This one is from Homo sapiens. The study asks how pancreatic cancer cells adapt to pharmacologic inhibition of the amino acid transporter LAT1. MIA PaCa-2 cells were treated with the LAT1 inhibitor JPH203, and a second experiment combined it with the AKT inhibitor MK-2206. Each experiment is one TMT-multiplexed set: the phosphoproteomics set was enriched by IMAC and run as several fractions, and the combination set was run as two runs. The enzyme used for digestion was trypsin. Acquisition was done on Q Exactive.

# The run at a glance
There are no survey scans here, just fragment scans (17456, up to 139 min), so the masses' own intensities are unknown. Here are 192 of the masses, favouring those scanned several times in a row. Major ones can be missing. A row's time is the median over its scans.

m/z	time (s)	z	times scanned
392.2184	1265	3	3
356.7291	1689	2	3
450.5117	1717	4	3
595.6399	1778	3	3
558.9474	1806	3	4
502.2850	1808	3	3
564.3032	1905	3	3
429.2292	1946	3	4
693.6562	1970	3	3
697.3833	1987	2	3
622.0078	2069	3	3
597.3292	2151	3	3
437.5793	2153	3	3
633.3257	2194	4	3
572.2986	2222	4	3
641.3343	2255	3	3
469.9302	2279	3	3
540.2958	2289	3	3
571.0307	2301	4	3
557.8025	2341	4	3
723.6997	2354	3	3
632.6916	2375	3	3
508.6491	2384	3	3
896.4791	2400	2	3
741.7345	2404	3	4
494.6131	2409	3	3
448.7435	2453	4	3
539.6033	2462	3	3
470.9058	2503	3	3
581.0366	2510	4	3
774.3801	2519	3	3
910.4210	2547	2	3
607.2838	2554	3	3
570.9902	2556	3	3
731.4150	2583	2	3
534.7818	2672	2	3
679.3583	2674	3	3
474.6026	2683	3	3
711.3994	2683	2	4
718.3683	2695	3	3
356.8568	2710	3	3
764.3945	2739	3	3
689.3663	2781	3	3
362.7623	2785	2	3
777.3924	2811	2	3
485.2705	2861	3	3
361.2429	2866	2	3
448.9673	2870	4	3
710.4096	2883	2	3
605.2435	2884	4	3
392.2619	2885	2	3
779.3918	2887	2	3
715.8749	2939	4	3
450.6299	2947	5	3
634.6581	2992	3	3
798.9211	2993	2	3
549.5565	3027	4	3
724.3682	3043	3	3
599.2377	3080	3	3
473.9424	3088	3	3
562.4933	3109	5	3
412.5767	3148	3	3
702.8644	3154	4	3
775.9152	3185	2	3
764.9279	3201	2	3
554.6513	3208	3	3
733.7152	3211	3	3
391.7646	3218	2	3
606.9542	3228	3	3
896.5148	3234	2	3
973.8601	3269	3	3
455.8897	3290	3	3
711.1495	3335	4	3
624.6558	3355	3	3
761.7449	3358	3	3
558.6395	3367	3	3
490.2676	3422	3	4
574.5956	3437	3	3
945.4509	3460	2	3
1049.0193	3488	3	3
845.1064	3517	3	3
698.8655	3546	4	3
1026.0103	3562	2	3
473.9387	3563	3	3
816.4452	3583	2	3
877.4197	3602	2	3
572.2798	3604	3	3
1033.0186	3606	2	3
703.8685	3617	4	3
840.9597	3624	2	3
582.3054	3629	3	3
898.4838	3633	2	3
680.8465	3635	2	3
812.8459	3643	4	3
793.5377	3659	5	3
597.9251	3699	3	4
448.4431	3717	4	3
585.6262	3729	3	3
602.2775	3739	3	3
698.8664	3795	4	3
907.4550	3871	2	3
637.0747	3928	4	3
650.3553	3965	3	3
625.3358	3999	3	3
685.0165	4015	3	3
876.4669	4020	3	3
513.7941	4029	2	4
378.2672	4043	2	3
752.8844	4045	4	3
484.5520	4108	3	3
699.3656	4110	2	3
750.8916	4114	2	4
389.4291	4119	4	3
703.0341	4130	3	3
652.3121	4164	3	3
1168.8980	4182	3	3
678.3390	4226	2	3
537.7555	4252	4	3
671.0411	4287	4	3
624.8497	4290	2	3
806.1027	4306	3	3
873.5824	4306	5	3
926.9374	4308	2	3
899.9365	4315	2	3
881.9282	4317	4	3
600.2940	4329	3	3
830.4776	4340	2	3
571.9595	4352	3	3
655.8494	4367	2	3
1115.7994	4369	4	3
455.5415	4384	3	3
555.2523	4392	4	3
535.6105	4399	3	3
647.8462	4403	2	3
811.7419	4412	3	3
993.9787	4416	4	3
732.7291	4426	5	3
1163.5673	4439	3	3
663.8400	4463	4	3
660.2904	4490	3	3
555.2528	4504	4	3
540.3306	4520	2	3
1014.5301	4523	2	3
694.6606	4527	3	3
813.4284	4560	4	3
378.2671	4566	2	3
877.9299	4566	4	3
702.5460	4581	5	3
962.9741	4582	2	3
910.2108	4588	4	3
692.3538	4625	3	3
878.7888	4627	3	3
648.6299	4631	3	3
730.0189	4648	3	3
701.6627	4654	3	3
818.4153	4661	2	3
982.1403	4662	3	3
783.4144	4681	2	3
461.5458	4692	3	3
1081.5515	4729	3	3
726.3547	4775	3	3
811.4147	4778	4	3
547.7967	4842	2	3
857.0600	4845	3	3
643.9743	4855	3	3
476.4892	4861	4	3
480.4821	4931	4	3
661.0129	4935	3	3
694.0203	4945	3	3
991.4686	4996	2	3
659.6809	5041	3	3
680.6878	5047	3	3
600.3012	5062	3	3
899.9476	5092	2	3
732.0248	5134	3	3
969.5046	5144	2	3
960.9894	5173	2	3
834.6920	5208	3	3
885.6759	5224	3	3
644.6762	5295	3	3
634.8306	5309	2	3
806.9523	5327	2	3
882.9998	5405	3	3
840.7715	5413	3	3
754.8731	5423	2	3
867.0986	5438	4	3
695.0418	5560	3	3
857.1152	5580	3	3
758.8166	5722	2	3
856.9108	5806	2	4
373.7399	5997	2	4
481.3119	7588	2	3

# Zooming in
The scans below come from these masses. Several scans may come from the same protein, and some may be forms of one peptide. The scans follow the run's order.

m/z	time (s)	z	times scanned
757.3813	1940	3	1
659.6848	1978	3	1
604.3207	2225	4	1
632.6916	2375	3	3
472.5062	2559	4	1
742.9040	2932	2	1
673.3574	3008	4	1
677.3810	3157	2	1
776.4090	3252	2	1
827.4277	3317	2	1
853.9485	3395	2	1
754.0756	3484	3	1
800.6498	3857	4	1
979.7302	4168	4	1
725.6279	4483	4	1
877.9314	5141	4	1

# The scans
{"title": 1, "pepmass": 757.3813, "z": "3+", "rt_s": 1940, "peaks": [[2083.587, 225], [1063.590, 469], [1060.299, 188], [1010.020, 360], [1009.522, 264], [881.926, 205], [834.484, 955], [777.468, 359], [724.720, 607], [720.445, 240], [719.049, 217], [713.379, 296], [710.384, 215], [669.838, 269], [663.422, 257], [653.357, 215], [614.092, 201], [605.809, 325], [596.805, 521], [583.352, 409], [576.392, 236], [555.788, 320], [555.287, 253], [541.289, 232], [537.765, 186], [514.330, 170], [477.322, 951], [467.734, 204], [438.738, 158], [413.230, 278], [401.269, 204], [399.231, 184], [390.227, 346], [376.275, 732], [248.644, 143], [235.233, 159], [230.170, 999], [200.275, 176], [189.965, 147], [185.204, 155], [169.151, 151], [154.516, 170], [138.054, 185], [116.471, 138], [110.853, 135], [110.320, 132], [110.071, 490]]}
Best candidate: [TMT6plex]-GRASSHS[Phospho]SQTQGGGSVTK[TMT6plex]
How sure: 0.60
Runners-up: [TMT6plex]-GRASSHSS[Phospho]QTQGGGSVTK[TMT6plex] - 0.30
The doubt is over which residue is modified.
Protein: Prelamin-A/C (LMNA, P02545)
Assigned peaks, taking the likeliest candidate: 376.28 = y1, 477.32 = y2, 576.39 = y3, 663.42 = y4, 720.45 = y5, 777.47 = y6, 834.48 = y7, 1063.59 = y9, 514.33 = b3, 413.23 = b6^2+, 583.35 = b4-H2O, 555.29 = b9-H3PO4^2+, 605.81 = b10-H3PO4^2+, 669.84 = b11-H3PO4^2+, 724.72 = parent-H3PO4^3+, 110.07 = immonium H, 230.17 = whole tag, 555.79 = b9-H3PO4^2+ isotope

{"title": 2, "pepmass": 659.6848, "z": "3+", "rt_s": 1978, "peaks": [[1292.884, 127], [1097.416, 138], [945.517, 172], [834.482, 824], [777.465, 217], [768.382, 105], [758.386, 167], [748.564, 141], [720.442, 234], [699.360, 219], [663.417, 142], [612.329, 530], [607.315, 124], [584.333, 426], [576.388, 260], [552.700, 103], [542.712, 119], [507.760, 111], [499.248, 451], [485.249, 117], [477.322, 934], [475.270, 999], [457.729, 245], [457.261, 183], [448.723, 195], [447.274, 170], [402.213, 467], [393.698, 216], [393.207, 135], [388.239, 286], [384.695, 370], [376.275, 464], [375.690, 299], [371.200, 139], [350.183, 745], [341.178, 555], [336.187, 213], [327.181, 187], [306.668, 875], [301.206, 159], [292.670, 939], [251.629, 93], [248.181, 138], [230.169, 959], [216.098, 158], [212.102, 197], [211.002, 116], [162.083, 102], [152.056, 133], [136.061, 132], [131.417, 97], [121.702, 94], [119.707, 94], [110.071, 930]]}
Best candidate: [TMT6plex]-ASSHSSQTQGGGSVTK[TMT6plex]
How sure: 0.99
Protein: Prelamin-A/C (LMNA, P02545)
Assigned peaks: 376.28 = y1, 477.32 = y2, 576.39 = y3, 663.42 = y4, 720.44 = y5, 777.47 = y6, 834.48 = y7, 301.21 = b1, 388.24 = b2, 475.27 = b3, 612.33 = b4, 306.67 = b4^2+, 699.36 = b5, 350.18 = b5^2+, 393.70 = b6^2+, 457.73 = b7^2+, 945.52 = y8-NH3, 457.26 = b3-H2O, 341.18 = b5-H2O^2+, 768.38 = b6-H2O, 384.70 = b6-H2O^2+, 448.72 = b7-H2O^2+, 499.25 = b8-H2O^2+, 447.27 = a3, 584.33 = a4, 216.10 = internal-SQ, 110.07 = immonium H, 230.17 = whole tag

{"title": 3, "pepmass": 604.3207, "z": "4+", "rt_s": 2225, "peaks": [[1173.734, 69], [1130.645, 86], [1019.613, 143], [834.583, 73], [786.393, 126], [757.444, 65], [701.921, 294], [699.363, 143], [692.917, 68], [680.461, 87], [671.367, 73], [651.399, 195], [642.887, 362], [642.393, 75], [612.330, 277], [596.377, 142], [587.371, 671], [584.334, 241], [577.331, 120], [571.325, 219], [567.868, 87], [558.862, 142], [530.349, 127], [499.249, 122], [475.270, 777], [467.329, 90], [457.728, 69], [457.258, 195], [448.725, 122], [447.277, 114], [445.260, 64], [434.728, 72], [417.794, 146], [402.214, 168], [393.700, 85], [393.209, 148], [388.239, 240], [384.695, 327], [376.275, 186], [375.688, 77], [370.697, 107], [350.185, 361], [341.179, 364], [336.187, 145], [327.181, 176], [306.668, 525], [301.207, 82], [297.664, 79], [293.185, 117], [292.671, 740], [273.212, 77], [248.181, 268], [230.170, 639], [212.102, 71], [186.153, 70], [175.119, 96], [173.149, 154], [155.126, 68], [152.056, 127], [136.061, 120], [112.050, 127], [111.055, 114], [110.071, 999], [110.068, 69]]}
Against scan 2, the neutral mass is about 437.22 Da heavier. Recurring here: scan 2's b3, b4, b4^2+, b5, b5^2+, b6^2+, b7^2+ and y1.
Best candidate: [TMT6plex]-ASSHSSQTQGGGS[Phospho]VTK[TMT6plex]K[TMT6plex]
How sure: 0.85
Runners-up: [TMT6plex]-ASSHSSQT[Phospho]QGGGSVTK[TMT6plex]K[TMT6plex] - 0.15
The doubt is over which residue is modified.
Protein: Prelamin-A/C (LMNA, P02545)
Assigned peaks, taking the likeliest candidate: 376.28 = y1, 834.58 = y3, 417.79 = y3^2+, 467.33 = y4^2+, 301.21 = b1, 388.24 = b2, 475.27 = b3, 612.33 = b4, 306.67 = b4^2+, 699.36 = b5, 350.19 = b5^2+, 786.39 = b6, 393.70 = b6^2+, 457.73 = b7^2+, 530.35 = y6-H3PO4^2+, 558.86 = y7-H3PO4^2+, 1173.73 = y8-H3PO4, 587.37 = y8-H3PO4^2+, 651.40 = y9-H3PO4^2+, 701.92 = y10-H3PO4^2+, 457.26 = b3-H2O, 297.66 = b4-H2O^2+, 341.18 = b5-H2O^2+, 384.70 = b6-H2O^2+, 448.73 = b7-H2O^2+, 499.25 = b8-H2O^2+, 273.21 = a1, 447.28 = a3, 584.33 = a4, 671.37 = a5, 110.07 = immonium H, 230.17 = whole tag

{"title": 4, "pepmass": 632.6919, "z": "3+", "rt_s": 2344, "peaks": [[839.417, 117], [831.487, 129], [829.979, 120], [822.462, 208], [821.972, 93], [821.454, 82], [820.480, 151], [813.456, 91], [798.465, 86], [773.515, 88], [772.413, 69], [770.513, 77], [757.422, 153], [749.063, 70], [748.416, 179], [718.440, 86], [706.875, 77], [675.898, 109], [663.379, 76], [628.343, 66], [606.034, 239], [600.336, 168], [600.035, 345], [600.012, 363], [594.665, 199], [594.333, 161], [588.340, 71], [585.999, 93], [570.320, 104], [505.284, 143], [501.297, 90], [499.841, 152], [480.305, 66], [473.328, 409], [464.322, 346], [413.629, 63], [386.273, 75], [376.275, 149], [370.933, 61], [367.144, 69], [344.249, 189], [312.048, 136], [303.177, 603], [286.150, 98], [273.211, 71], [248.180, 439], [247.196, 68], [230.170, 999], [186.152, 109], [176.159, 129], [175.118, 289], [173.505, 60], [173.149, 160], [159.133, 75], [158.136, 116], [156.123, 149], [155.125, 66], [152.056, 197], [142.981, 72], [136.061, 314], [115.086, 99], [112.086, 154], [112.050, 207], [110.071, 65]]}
Best candidate: [TMT6plex]-RDS[Phospho]TEAPK[TMT6plex]PK[TMT6plex]
How sure: 0.55
Runners-up: [TMT6plex]-RDST[Phospho]EAPK[TMT6plex]PK[TMT6plex] - 0.45
The doubt is over which residue is modified.
Protein: Integrator complex subunit 1 (INTS1, Q8N201)
Assigned peaks, taking the likeliest candidate: 376.28 = y1, 473.33 = y2, 464.32 = y4^2+, 499.84 = y5^2+, 386.27 = b1, 501.30 = b2, 570.32 = b3-H3PO4, 663.38 = b8-H3PO4^2+, 600.04 = parent-H3PO4^3+, 112.09 = immonium R-NH3, 230.17 = whole tag

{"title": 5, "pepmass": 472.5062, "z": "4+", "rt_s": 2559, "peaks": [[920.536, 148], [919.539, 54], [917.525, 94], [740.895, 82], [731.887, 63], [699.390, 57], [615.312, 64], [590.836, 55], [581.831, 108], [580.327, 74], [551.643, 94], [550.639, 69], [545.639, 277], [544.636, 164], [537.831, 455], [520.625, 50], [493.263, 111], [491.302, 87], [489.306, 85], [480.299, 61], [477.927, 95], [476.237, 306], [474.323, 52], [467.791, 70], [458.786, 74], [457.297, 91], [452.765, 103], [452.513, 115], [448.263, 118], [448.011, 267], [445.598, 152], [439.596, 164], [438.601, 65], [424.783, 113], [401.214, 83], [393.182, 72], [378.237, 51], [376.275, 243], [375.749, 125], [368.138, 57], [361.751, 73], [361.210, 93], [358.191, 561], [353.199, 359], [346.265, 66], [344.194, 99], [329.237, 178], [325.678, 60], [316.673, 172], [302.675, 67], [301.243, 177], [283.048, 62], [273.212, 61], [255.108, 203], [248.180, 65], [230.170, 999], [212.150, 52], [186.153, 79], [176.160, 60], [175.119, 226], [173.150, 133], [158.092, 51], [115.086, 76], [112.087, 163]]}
Best candidate: [TMT6plex]-MDRT[Phospho]PEK[TMT6plex]DK[TMT6plex]
How sure: 0.99
Protein: E3 ubiquitin-protein ligase RBBP6 (RBBP6, Q7Z6E9)
Assigned peaks: 376.28 = y1, 491.30 = y2, 424.78 = y3^2+, 489.31 = y4^2+, 537.83 = y5^2+, 361.21 = b1, 476.24 = b2, 316.67 = b3^2+, 480.30 = y4-H2O^2+, 615.31 = b3-NH3, 358.19 = b4-H3PO4^2+, 448.01 = parent-H3PO4^4+, 699.39 = internal-PEK[TMT6plex]D, 112.09 = immonium R-NH3, 230.17 = whole tag, 448.26 = parent-H3PO4^4+ isotope

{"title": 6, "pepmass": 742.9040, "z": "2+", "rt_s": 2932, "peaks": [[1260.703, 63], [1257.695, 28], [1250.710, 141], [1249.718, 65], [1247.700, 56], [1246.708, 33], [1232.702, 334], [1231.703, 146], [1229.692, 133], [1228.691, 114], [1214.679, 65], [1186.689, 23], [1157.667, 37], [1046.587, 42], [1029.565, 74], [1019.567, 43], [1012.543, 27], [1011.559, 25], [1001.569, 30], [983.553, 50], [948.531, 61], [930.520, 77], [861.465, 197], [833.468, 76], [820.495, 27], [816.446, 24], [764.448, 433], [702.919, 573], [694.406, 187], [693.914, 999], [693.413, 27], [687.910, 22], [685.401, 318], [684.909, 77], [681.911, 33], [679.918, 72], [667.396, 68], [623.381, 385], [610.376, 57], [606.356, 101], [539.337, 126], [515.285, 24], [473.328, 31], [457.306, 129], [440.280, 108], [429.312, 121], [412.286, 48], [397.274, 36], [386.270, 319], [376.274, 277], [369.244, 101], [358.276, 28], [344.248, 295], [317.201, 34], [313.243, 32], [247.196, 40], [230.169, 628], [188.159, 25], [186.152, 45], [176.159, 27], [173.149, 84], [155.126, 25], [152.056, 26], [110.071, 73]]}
Best candidate: [TMT6plex]-RAPS[Phospho]PGAYK[TMT6plex]
How sure: 0.99
Protein: Atrophin-1 (ATN1, P54259)
Assigned peaks: 376.27 = y1, 539.34 = y2, 610.38 = y3, 667.40 = y4, 764.45 = y5, 386.27 = b1, 457.31 = b2, 833.47 = y6-H3PO4, 930.52 = y7-H3PO4, 440.28 = b2-NH3, 623.38 = b4-H3PO4, 1011.56 = b8-H3PO4, 358.28 = a1, 429.31 = a2, 693.91 = parent-H3PO4^2+, 230.17 = whole tag

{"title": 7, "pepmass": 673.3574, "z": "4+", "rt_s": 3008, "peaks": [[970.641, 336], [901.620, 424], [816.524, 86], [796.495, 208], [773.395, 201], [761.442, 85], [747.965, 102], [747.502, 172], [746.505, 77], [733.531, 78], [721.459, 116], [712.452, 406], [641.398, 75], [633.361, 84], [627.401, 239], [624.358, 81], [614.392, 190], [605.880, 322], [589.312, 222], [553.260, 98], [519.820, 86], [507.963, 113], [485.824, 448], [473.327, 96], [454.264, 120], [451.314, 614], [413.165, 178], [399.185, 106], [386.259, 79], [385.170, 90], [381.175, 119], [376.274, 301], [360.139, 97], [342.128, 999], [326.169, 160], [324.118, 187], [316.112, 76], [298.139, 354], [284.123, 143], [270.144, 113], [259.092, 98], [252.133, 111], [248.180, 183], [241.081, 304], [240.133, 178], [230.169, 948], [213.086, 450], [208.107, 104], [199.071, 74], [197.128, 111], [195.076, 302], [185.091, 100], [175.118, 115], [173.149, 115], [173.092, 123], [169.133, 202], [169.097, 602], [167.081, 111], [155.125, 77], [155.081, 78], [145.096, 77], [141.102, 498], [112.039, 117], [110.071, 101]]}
Best candidate: [TMT6plex]-QSSGPSSS[Phospho]PAAAAAPEK[TMT6plex]PGPK[TMT6plex] picked at isotope +1
How sure: 0.60
Runners-up: [TMT6plex]-QSSGPSS[Phospho]SPAAAAAPEK[TMT6plex]PGPK[TMT6plex] picked at isotope +1 - 0.10
The doubt is over which residue is modified.
Protein: CAP-Gly domain-containing linker protein 2 (CLIP2, Q9UDT6), if the peptide is right
Assigned peaks, taking the likeliest candidate: 376.27 = y1, 473.33 = y2, 627.40 = y4, 605.88 = y7^2+, 641.40 = y8^2+, 589.31 = b4, 773.40 = b6, 230.17 = whole tag

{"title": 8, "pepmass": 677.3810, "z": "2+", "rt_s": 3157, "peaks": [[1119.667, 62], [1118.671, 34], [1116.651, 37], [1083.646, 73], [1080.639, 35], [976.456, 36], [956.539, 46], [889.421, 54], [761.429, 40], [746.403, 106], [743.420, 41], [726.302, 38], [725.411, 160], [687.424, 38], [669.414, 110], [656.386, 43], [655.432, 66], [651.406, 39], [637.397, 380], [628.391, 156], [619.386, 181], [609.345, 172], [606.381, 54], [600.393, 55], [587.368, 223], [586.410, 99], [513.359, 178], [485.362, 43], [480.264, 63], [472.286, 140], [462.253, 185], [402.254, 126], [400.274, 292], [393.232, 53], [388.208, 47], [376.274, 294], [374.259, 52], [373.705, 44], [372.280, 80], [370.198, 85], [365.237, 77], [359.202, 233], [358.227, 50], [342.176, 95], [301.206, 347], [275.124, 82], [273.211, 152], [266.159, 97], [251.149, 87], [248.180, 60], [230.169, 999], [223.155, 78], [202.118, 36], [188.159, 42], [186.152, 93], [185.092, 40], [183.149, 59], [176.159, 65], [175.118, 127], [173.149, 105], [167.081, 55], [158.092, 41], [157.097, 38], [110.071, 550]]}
Best candidate: none found

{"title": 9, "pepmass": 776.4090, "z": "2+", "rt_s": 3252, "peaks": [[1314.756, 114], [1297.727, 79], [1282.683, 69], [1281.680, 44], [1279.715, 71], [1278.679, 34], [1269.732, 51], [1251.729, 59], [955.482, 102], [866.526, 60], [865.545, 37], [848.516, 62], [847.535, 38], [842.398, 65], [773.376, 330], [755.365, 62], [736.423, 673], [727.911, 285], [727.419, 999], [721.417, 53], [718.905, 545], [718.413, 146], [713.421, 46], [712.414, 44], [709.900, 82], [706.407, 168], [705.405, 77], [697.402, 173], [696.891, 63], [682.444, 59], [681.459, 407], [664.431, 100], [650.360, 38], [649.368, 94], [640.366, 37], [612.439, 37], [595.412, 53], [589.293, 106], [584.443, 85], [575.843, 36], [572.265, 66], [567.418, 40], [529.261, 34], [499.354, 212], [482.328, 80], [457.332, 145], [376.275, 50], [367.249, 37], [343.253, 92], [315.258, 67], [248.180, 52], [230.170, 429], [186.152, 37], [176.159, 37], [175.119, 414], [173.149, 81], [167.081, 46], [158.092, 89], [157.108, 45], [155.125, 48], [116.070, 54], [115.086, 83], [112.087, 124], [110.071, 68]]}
Best candidate: [TMT6plex]-LRLSPSPTS[Phospho]Q[Deamidated]R
How sure: 0.65
Protein: Prelamin-A/C (LMNA, P02545), if the peptide is right
Assigned peaks: 175.12 = y1, 343.25 = b1, 499.35 = b2, 612.44 = b3, 157.11 = y1-H2O, 158.09 = y1-NH3, 755.37 = y7-H3PO4, 842.40 = y8-H3PO4, 955.48 = y9-H3PO4, 482.33 = b2-NH3, 595.41 = b3-NH3, 681.46 = b4-H2O, 682.44 = b4-NH3, 865.55 = b6-H2O, 866.53 = b6-NH3, 575.84 = b9-H3PO4^2+, 1279.72 = b10-H3PO4, 640.37 = b10-H3PO4^2+, 315.26 = a1, 584.44 = a3, 727.42 = parent-H3PO4^2+, 112.09 = immonium R-NH3, 230.17 = whole tag

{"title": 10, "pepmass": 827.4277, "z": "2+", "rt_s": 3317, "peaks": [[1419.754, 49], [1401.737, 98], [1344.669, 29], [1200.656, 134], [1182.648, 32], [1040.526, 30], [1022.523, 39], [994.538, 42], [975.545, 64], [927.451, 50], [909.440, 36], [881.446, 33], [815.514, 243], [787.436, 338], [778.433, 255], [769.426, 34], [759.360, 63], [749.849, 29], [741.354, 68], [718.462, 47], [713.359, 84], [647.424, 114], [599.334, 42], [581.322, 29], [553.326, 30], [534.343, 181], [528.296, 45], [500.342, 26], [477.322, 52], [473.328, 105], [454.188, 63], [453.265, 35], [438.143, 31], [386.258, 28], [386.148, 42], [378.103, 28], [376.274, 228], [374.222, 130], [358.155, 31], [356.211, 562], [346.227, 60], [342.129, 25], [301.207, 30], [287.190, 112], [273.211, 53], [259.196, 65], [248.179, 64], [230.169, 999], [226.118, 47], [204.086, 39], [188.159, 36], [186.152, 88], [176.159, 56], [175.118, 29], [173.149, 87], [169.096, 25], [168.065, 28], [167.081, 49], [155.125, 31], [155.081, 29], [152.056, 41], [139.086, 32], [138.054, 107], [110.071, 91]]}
Best candidate: [TMT6plex]-GS[Phospho]PGAC[Carbamidomethyl]PALGTK[TMT6plex]
How sure: 0.99
Protein: Reticulon-3 (RTN3, O95197)
Assigned peaks: 376.27 = y1, 477.32 = y2, 534.34 = y3, 647.42 = y4, 718.46 = y5, 815.51 = y6, 975.55 = y7, 1200.66 = y10, 287.19 = b1, 454.19 = b2, 1182.65 = y10-H2O, 356.21 = b2-H3PO4, 453.27 = b3-H3PO4, 581.32 = b5-H3PO4, 741.35 = b6-H3PO4, 909.44 = b8-H3PO4, 1022.52 = b9-H3PO4, 259.20 = a1, 778.43 = parent-H3PO4^2+, 155.08 = internal-PG, 169.10 = internal-PA, 226.12 = internal-PGA, 386.15 = internal-PGAC[Carbamidomethyl], 230.17 = whole tag

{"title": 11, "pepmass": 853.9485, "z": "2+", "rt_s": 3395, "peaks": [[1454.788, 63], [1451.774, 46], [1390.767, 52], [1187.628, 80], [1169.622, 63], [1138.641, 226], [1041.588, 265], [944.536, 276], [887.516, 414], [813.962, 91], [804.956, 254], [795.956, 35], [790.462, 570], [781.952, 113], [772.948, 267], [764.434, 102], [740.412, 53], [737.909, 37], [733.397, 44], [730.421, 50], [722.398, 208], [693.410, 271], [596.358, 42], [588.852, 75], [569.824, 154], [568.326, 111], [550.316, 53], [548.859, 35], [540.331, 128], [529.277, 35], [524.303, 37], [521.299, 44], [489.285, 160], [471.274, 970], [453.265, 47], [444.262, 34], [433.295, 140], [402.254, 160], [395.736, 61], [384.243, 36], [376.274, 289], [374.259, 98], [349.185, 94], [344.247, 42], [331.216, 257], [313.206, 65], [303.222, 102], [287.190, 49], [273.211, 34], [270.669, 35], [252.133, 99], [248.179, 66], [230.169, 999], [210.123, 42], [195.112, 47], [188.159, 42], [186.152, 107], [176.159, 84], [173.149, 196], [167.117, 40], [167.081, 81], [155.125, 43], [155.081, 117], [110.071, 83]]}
Best candidate: [TMT6plex]-TAS[Phospho]PPGPPPYGK[TMT6plex]
How sure: 0.99
Protein: Atrophin-1 (ATN1, P54259)
Assigned peaks: 376.27 = y1, 433.30 = y2, 596.36 = y3, 693.41 = y4, 790.46 = y5, 887.52 = y6, 444.26 = y6^2+, 944.54 = y7, 1041.59 = y8, 521.30 = y8^2+, 1138.64 = y9, 569.82 = y9^2+, 331.22 = b1, 402.25 = b2, 384.24 = b2-H2O, 471.27 = b3-H3PO4, 568.33 = b4-H3PO4, 722.40 = b6-H3PO4, 303.22 = a1, 374.26 = a2, 804.96 = parent-H3PO4^2+, 155.08 = internal-PG, 167.12 = internal-PP-CO, 195.11 = internal-PP, 252.13 = internal-PPG, 349.19 = internal-PPGP, 230.17 = whole tag

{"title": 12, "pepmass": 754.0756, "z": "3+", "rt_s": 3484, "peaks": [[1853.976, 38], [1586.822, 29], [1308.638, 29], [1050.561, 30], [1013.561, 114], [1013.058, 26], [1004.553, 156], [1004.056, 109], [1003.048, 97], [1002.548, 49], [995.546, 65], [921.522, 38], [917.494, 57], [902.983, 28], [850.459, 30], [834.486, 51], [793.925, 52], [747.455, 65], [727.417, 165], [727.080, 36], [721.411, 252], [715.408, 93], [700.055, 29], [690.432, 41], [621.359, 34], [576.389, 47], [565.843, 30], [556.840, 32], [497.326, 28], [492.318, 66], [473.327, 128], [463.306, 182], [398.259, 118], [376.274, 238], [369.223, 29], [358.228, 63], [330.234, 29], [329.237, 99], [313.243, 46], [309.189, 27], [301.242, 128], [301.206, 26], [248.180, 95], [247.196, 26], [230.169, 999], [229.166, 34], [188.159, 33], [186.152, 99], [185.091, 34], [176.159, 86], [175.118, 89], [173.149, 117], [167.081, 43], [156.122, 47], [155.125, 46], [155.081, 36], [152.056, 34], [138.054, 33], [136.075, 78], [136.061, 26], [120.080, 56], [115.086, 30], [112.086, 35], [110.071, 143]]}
Best candidate: [TMT6plex]-VS[Phospho]VK[TMT6plex]EEESSGNISK[TMT6plex]
How sure: 0.99
Protein: E3 ubiquitin-protein ligase RBBP6 (RBBP6, Q7Z6E9)
Assigned peaks: 376.27 = y1, 463.31 = y2, 576.39 = y3, 690.43 = y4, 747.46 = y5, 834.49 = y6, 921.52 = y7, 1050.56 = y8, 1308.64 = y10, 329.24 = b1, 917.49 = y13-H3PO4^2+, 398.26 = b2-H3PO4, 497.33 = b3-H3PO4, 492.32 = b5-H3PO4^2+, 556.84 = b6-H3PO4^2+, 621.36 = b7-H3PO4^2+, 793.93 = b11-H3PO4^2+, 850.46 = b12-H3PO4^2+, 301.24 = a1, 721.41 = parent-H3PO4^3+, 230.17 = whole tag

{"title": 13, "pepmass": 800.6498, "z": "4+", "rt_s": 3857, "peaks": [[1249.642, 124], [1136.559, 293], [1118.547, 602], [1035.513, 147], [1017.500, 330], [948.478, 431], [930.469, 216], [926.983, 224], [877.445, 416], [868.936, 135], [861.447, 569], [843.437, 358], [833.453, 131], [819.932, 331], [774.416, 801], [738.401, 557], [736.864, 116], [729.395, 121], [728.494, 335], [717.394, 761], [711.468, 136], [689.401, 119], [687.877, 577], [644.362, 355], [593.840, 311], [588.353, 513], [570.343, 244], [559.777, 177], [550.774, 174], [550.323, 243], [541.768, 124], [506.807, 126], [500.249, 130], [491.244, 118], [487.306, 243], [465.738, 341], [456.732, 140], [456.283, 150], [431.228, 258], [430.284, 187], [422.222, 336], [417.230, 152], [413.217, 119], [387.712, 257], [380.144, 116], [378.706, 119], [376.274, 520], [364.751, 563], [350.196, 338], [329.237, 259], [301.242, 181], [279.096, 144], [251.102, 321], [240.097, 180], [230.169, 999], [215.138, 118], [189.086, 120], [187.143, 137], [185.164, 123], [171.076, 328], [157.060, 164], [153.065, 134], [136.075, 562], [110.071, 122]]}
Best candidate: [TMT6plex]-VTGTEGSSSTLVDYTSTSSTGGS[Phospho]PVRK[TMT6plex]
How sure: 0.90
Runners-up: [TMT6plex]-VTGTEGSSSTLVDYTSTSST[Phospho]GGSPVRK[TMT6plex] - 0.05
The doubt is over which residue is modified.
Protein: E3 ubiquitin-protein ligase RBBP6 (RBBP6, Q7Z6E9)
Assigned peaks, taking the likeliest candidate: 376.27 = y1, 728.49 = y4, 364.75 = y4^2+, 736.86 = y12^2+, 329.24 = b1, 430.28 = b2, 487.31 = b3, 588.35 = b4, 717.39 = b5, 774.42 = b6, 861.45 = b7, 948.48 = b8, 1035.51 = b9, 1136.56 = b10, 1249.64 = b11, 711.47 = y4-NH3, 456.28 = y7-H3PO4^2+, 506.81 = y8-H3PO4^2+, 550.32 = y9-H3PO4^2+, 593.84 = y10-H3PO4^2+, 644.36 = y11-H3PO4^2+, 687.88 = y12-H3PO4^2+, 738.40 = y13-H3PO4^2+, 819.93 = y14-H3PO4^2+, 877.45 = y15-H3PO4^2+, 926.98 = y16-H3PO4^2+, 570.34 = b4-H2O, 843.44 = b7-H2O, 930.47 = b8-H2O, 1017.50 = b9-H2O, 1118.55 = b10-H2O, 301.24 = a1, 689.40 = a5, 833.45 = a7, 171.08 = internal-ST-H2O, 187.14 = internal-TL-CO, 189.09 = internal-ST, 215.14 = internal-TL, 251.10 = internal-DY-CO, 279.10 = internal-DY, 380.14 = internal-DYT, 136.08 = immonium Y, 230.17 = whole tag

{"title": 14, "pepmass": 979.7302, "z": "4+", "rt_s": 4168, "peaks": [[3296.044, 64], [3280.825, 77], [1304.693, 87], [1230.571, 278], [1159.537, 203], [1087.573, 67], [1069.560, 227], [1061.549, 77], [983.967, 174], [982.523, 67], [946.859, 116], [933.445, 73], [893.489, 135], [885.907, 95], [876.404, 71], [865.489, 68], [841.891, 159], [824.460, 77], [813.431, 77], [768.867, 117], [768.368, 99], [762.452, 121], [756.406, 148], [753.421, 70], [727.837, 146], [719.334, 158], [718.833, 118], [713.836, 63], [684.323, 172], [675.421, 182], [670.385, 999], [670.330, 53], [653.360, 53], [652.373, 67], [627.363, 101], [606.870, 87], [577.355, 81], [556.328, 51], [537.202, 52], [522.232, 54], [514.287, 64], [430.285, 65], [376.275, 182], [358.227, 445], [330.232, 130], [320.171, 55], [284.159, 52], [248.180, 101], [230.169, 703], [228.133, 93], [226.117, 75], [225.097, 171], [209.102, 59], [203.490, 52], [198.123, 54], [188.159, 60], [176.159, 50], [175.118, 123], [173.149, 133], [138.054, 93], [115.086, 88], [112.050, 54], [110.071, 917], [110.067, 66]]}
Best candidate: [TMT6plex]-QPTAEGSGSDAHSVESLTAQNLSLHSGTAT[Phospho]PPLTSR picked at isotope +2
How sure: 0.85
Protein: CAP-Gly domain-containing linker protein 2 (CLIP2, Q9UDT6)
Assigned peaks: 175.12 = y1, 670.39 = y6, 358.23 = b1, 556.33 = b3, 627.36 = b4, 756.41 = b5, 813.43 = b6, 1159.54 = b10, 1230.57 = b11, 684.32 = b12^2+, 727.84 = b13^2+, 841.89 = b15^2+, 652.37 = y6-H2O, 653.36 = y6-NH3, 753.42 = y7-H3PO4, 824.46 = y8-H3PO4, 982.52 = y10-H3PO4, 1069.56 = y11-H3PO4, 718.83 = b13-H2O^2+, 768.37 = b14-H2O^2+, 876.40 = b16-H2O^2+, 933.45 = b17-NH3^2+, 983.97 = b18-NH3^2+, 330.23 = a1, 209.10 = internal-AH, 225.10 = internal-HS, 228.13 = internal-NL, 110.07 = immonium H, 230.17 = whole tag, 719.33 = b13-H2O^2+ isotope, 768.87 = b14-H2O^2+ isotope

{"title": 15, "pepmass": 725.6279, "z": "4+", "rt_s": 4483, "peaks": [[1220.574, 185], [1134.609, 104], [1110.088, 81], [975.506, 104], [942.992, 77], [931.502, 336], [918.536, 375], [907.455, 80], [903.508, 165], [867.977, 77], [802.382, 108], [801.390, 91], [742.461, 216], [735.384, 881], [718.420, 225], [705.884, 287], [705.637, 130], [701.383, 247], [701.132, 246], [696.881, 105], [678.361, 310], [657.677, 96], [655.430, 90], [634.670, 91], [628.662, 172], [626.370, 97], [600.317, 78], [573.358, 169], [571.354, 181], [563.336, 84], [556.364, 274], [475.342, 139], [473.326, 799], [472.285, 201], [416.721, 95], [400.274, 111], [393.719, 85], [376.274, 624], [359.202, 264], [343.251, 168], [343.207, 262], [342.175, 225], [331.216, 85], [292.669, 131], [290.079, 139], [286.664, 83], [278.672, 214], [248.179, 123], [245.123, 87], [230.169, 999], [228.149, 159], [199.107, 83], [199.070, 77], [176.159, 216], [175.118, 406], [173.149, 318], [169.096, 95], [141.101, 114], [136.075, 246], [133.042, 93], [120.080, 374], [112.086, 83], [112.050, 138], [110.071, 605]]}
Best candidate: [TMT6plex]-S[Phospho]REPTGVEENK[TMT6plex]TDSLFVLPSR
How sure: 0.98
Protein: E3 ubiquitin-protein ligase RBBP6 (RBBP6, Q7Z6E9)
Assigned peaks: 175.12 = y1, 359.20 = y3, 472.29 = y4, 571.35 = y5, 718.42 = y6, 918.54 = y8, 1134.61 = y10, 867.98 = y13^2+, 245.12 = y2-NH3, 342.18 = y3-NH3, 228.15 = b2-H3PO4^2+, 292.67 = b3-H3PO4^2+, 701.13 = parent-H3PO4^4+, 112.09 = immonium R-NH3, 120.08 = immonium F, 230.17 = whole tag, 701.38 = parent-H3PO4^4+ isotope

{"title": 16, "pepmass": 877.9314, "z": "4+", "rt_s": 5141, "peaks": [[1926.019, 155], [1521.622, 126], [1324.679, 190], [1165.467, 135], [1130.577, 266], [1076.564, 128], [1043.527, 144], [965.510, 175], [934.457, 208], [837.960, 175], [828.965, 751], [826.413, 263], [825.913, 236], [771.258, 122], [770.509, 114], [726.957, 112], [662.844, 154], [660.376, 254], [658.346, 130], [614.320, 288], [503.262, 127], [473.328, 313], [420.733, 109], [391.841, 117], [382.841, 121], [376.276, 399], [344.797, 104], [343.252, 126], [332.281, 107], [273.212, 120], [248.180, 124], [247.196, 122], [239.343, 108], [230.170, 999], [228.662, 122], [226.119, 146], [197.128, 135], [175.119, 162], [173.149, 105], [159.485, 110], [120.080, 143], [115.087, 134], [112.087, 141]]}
Best candidate: no peptide assigned

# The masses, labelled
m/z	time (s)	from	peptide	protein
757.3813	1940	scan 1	[TMT6plex]-GRASSHS[Phospho]SQTQGGGSVTK[TMT6plex] (site uncertain)	LMNA
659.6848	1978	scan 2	[TMT6plex]-ASSHSSQTQGGGSVTK[TMT6plex]	LMNA
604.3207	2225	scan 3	[TMT6plex]-ASSHSSQTQGGGS[Phospho]VTK[TMT6plex]K[TMT6plex] (site uncertain)	LMNA
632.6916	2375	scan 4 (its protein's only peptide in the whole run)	[TMT6plex]-RDS[Phospho]TEAPK[TMT6plex]PK[TMT6plex] (site uncertain)	INTS1 (rests on one peptide)
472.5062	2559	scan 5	[TMT6plex]-MDRT[Phospho]PEK[TMT6plex]DK[TMT6plex]	RBBP6
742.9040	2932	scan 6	[TMT6plex]-RAPS[Phospho]PGAYK[TMT6plex]	ATN1
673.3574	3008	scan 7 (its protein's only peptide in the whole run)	[TMT6plex]-QSSGPSSS[Phospho]PAAAAAPEK[TMT6plex]PGPK[TMT6plex] picked at isotope +1 (uncertain)	CLIP2, if the peptide is right (rests on one peptide)
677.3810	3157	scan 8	unknown	-
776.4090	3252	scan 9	[TMT6plex]-LRLSPSPTS[Phospho]Q[Deamidated]R (uncertain)	LMNA, if the peptide is right
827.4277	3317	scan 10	[TMT6plex]-GS[Phospho]PGAC[Carbamidomethyl]PALGTK[TMT6plex]	RTN3
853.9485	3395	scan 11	[TMT6plex]-TAS[Phospho]PPGPPPYGK[TMT6plex]	ATN1
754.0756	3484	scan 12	[TMT6plex]-VS[Phospho]VK[TMT6plex]EEESSGNISK[TMT6plex]	RBBP6
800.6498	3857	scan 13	[TMT6plex]-VTGTEGSSSTLVDYTSTSSTGGS[Phospho]PVRK[TMT6plex] (site uncertain)	RBBP6
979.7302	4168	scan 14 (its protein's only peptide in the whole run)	[TMT6plex]-QPTAEGSGSDAHSVESLTAQNLSLHSGTAT[Phospho]PPLTSR picked at isotope +2	CLIP2 (rests on one peptide)
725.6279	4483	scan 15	[TMT6plex]-S[Phospho]REPTGVEENK[TMT6plex]TDSLFVLPSR	RBBP6
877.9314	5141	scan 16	unknown	-

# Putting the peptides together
- Scans 1, 2 and 3: 3 peptides of Prelamin-A/C (LMNA, P02545). These scans cover residues 400-418 of its 664 residues. Scan 9 may belong here too.
- Scans 5, 12, 13 and 15: 4 peptides of E3 ubiquitin-protein ligase RBBP6 (RBBP6, Q7Z6E9). These scans cover residues 960-980, 1191-1199, 1255-1281 and 1650-1663 of its 1792 residues.
- Scans 6 and 11: 2 peptides of Atrophin-1 (ATN1, P54259). These scans cover residues 630-650 of its 1190 residues.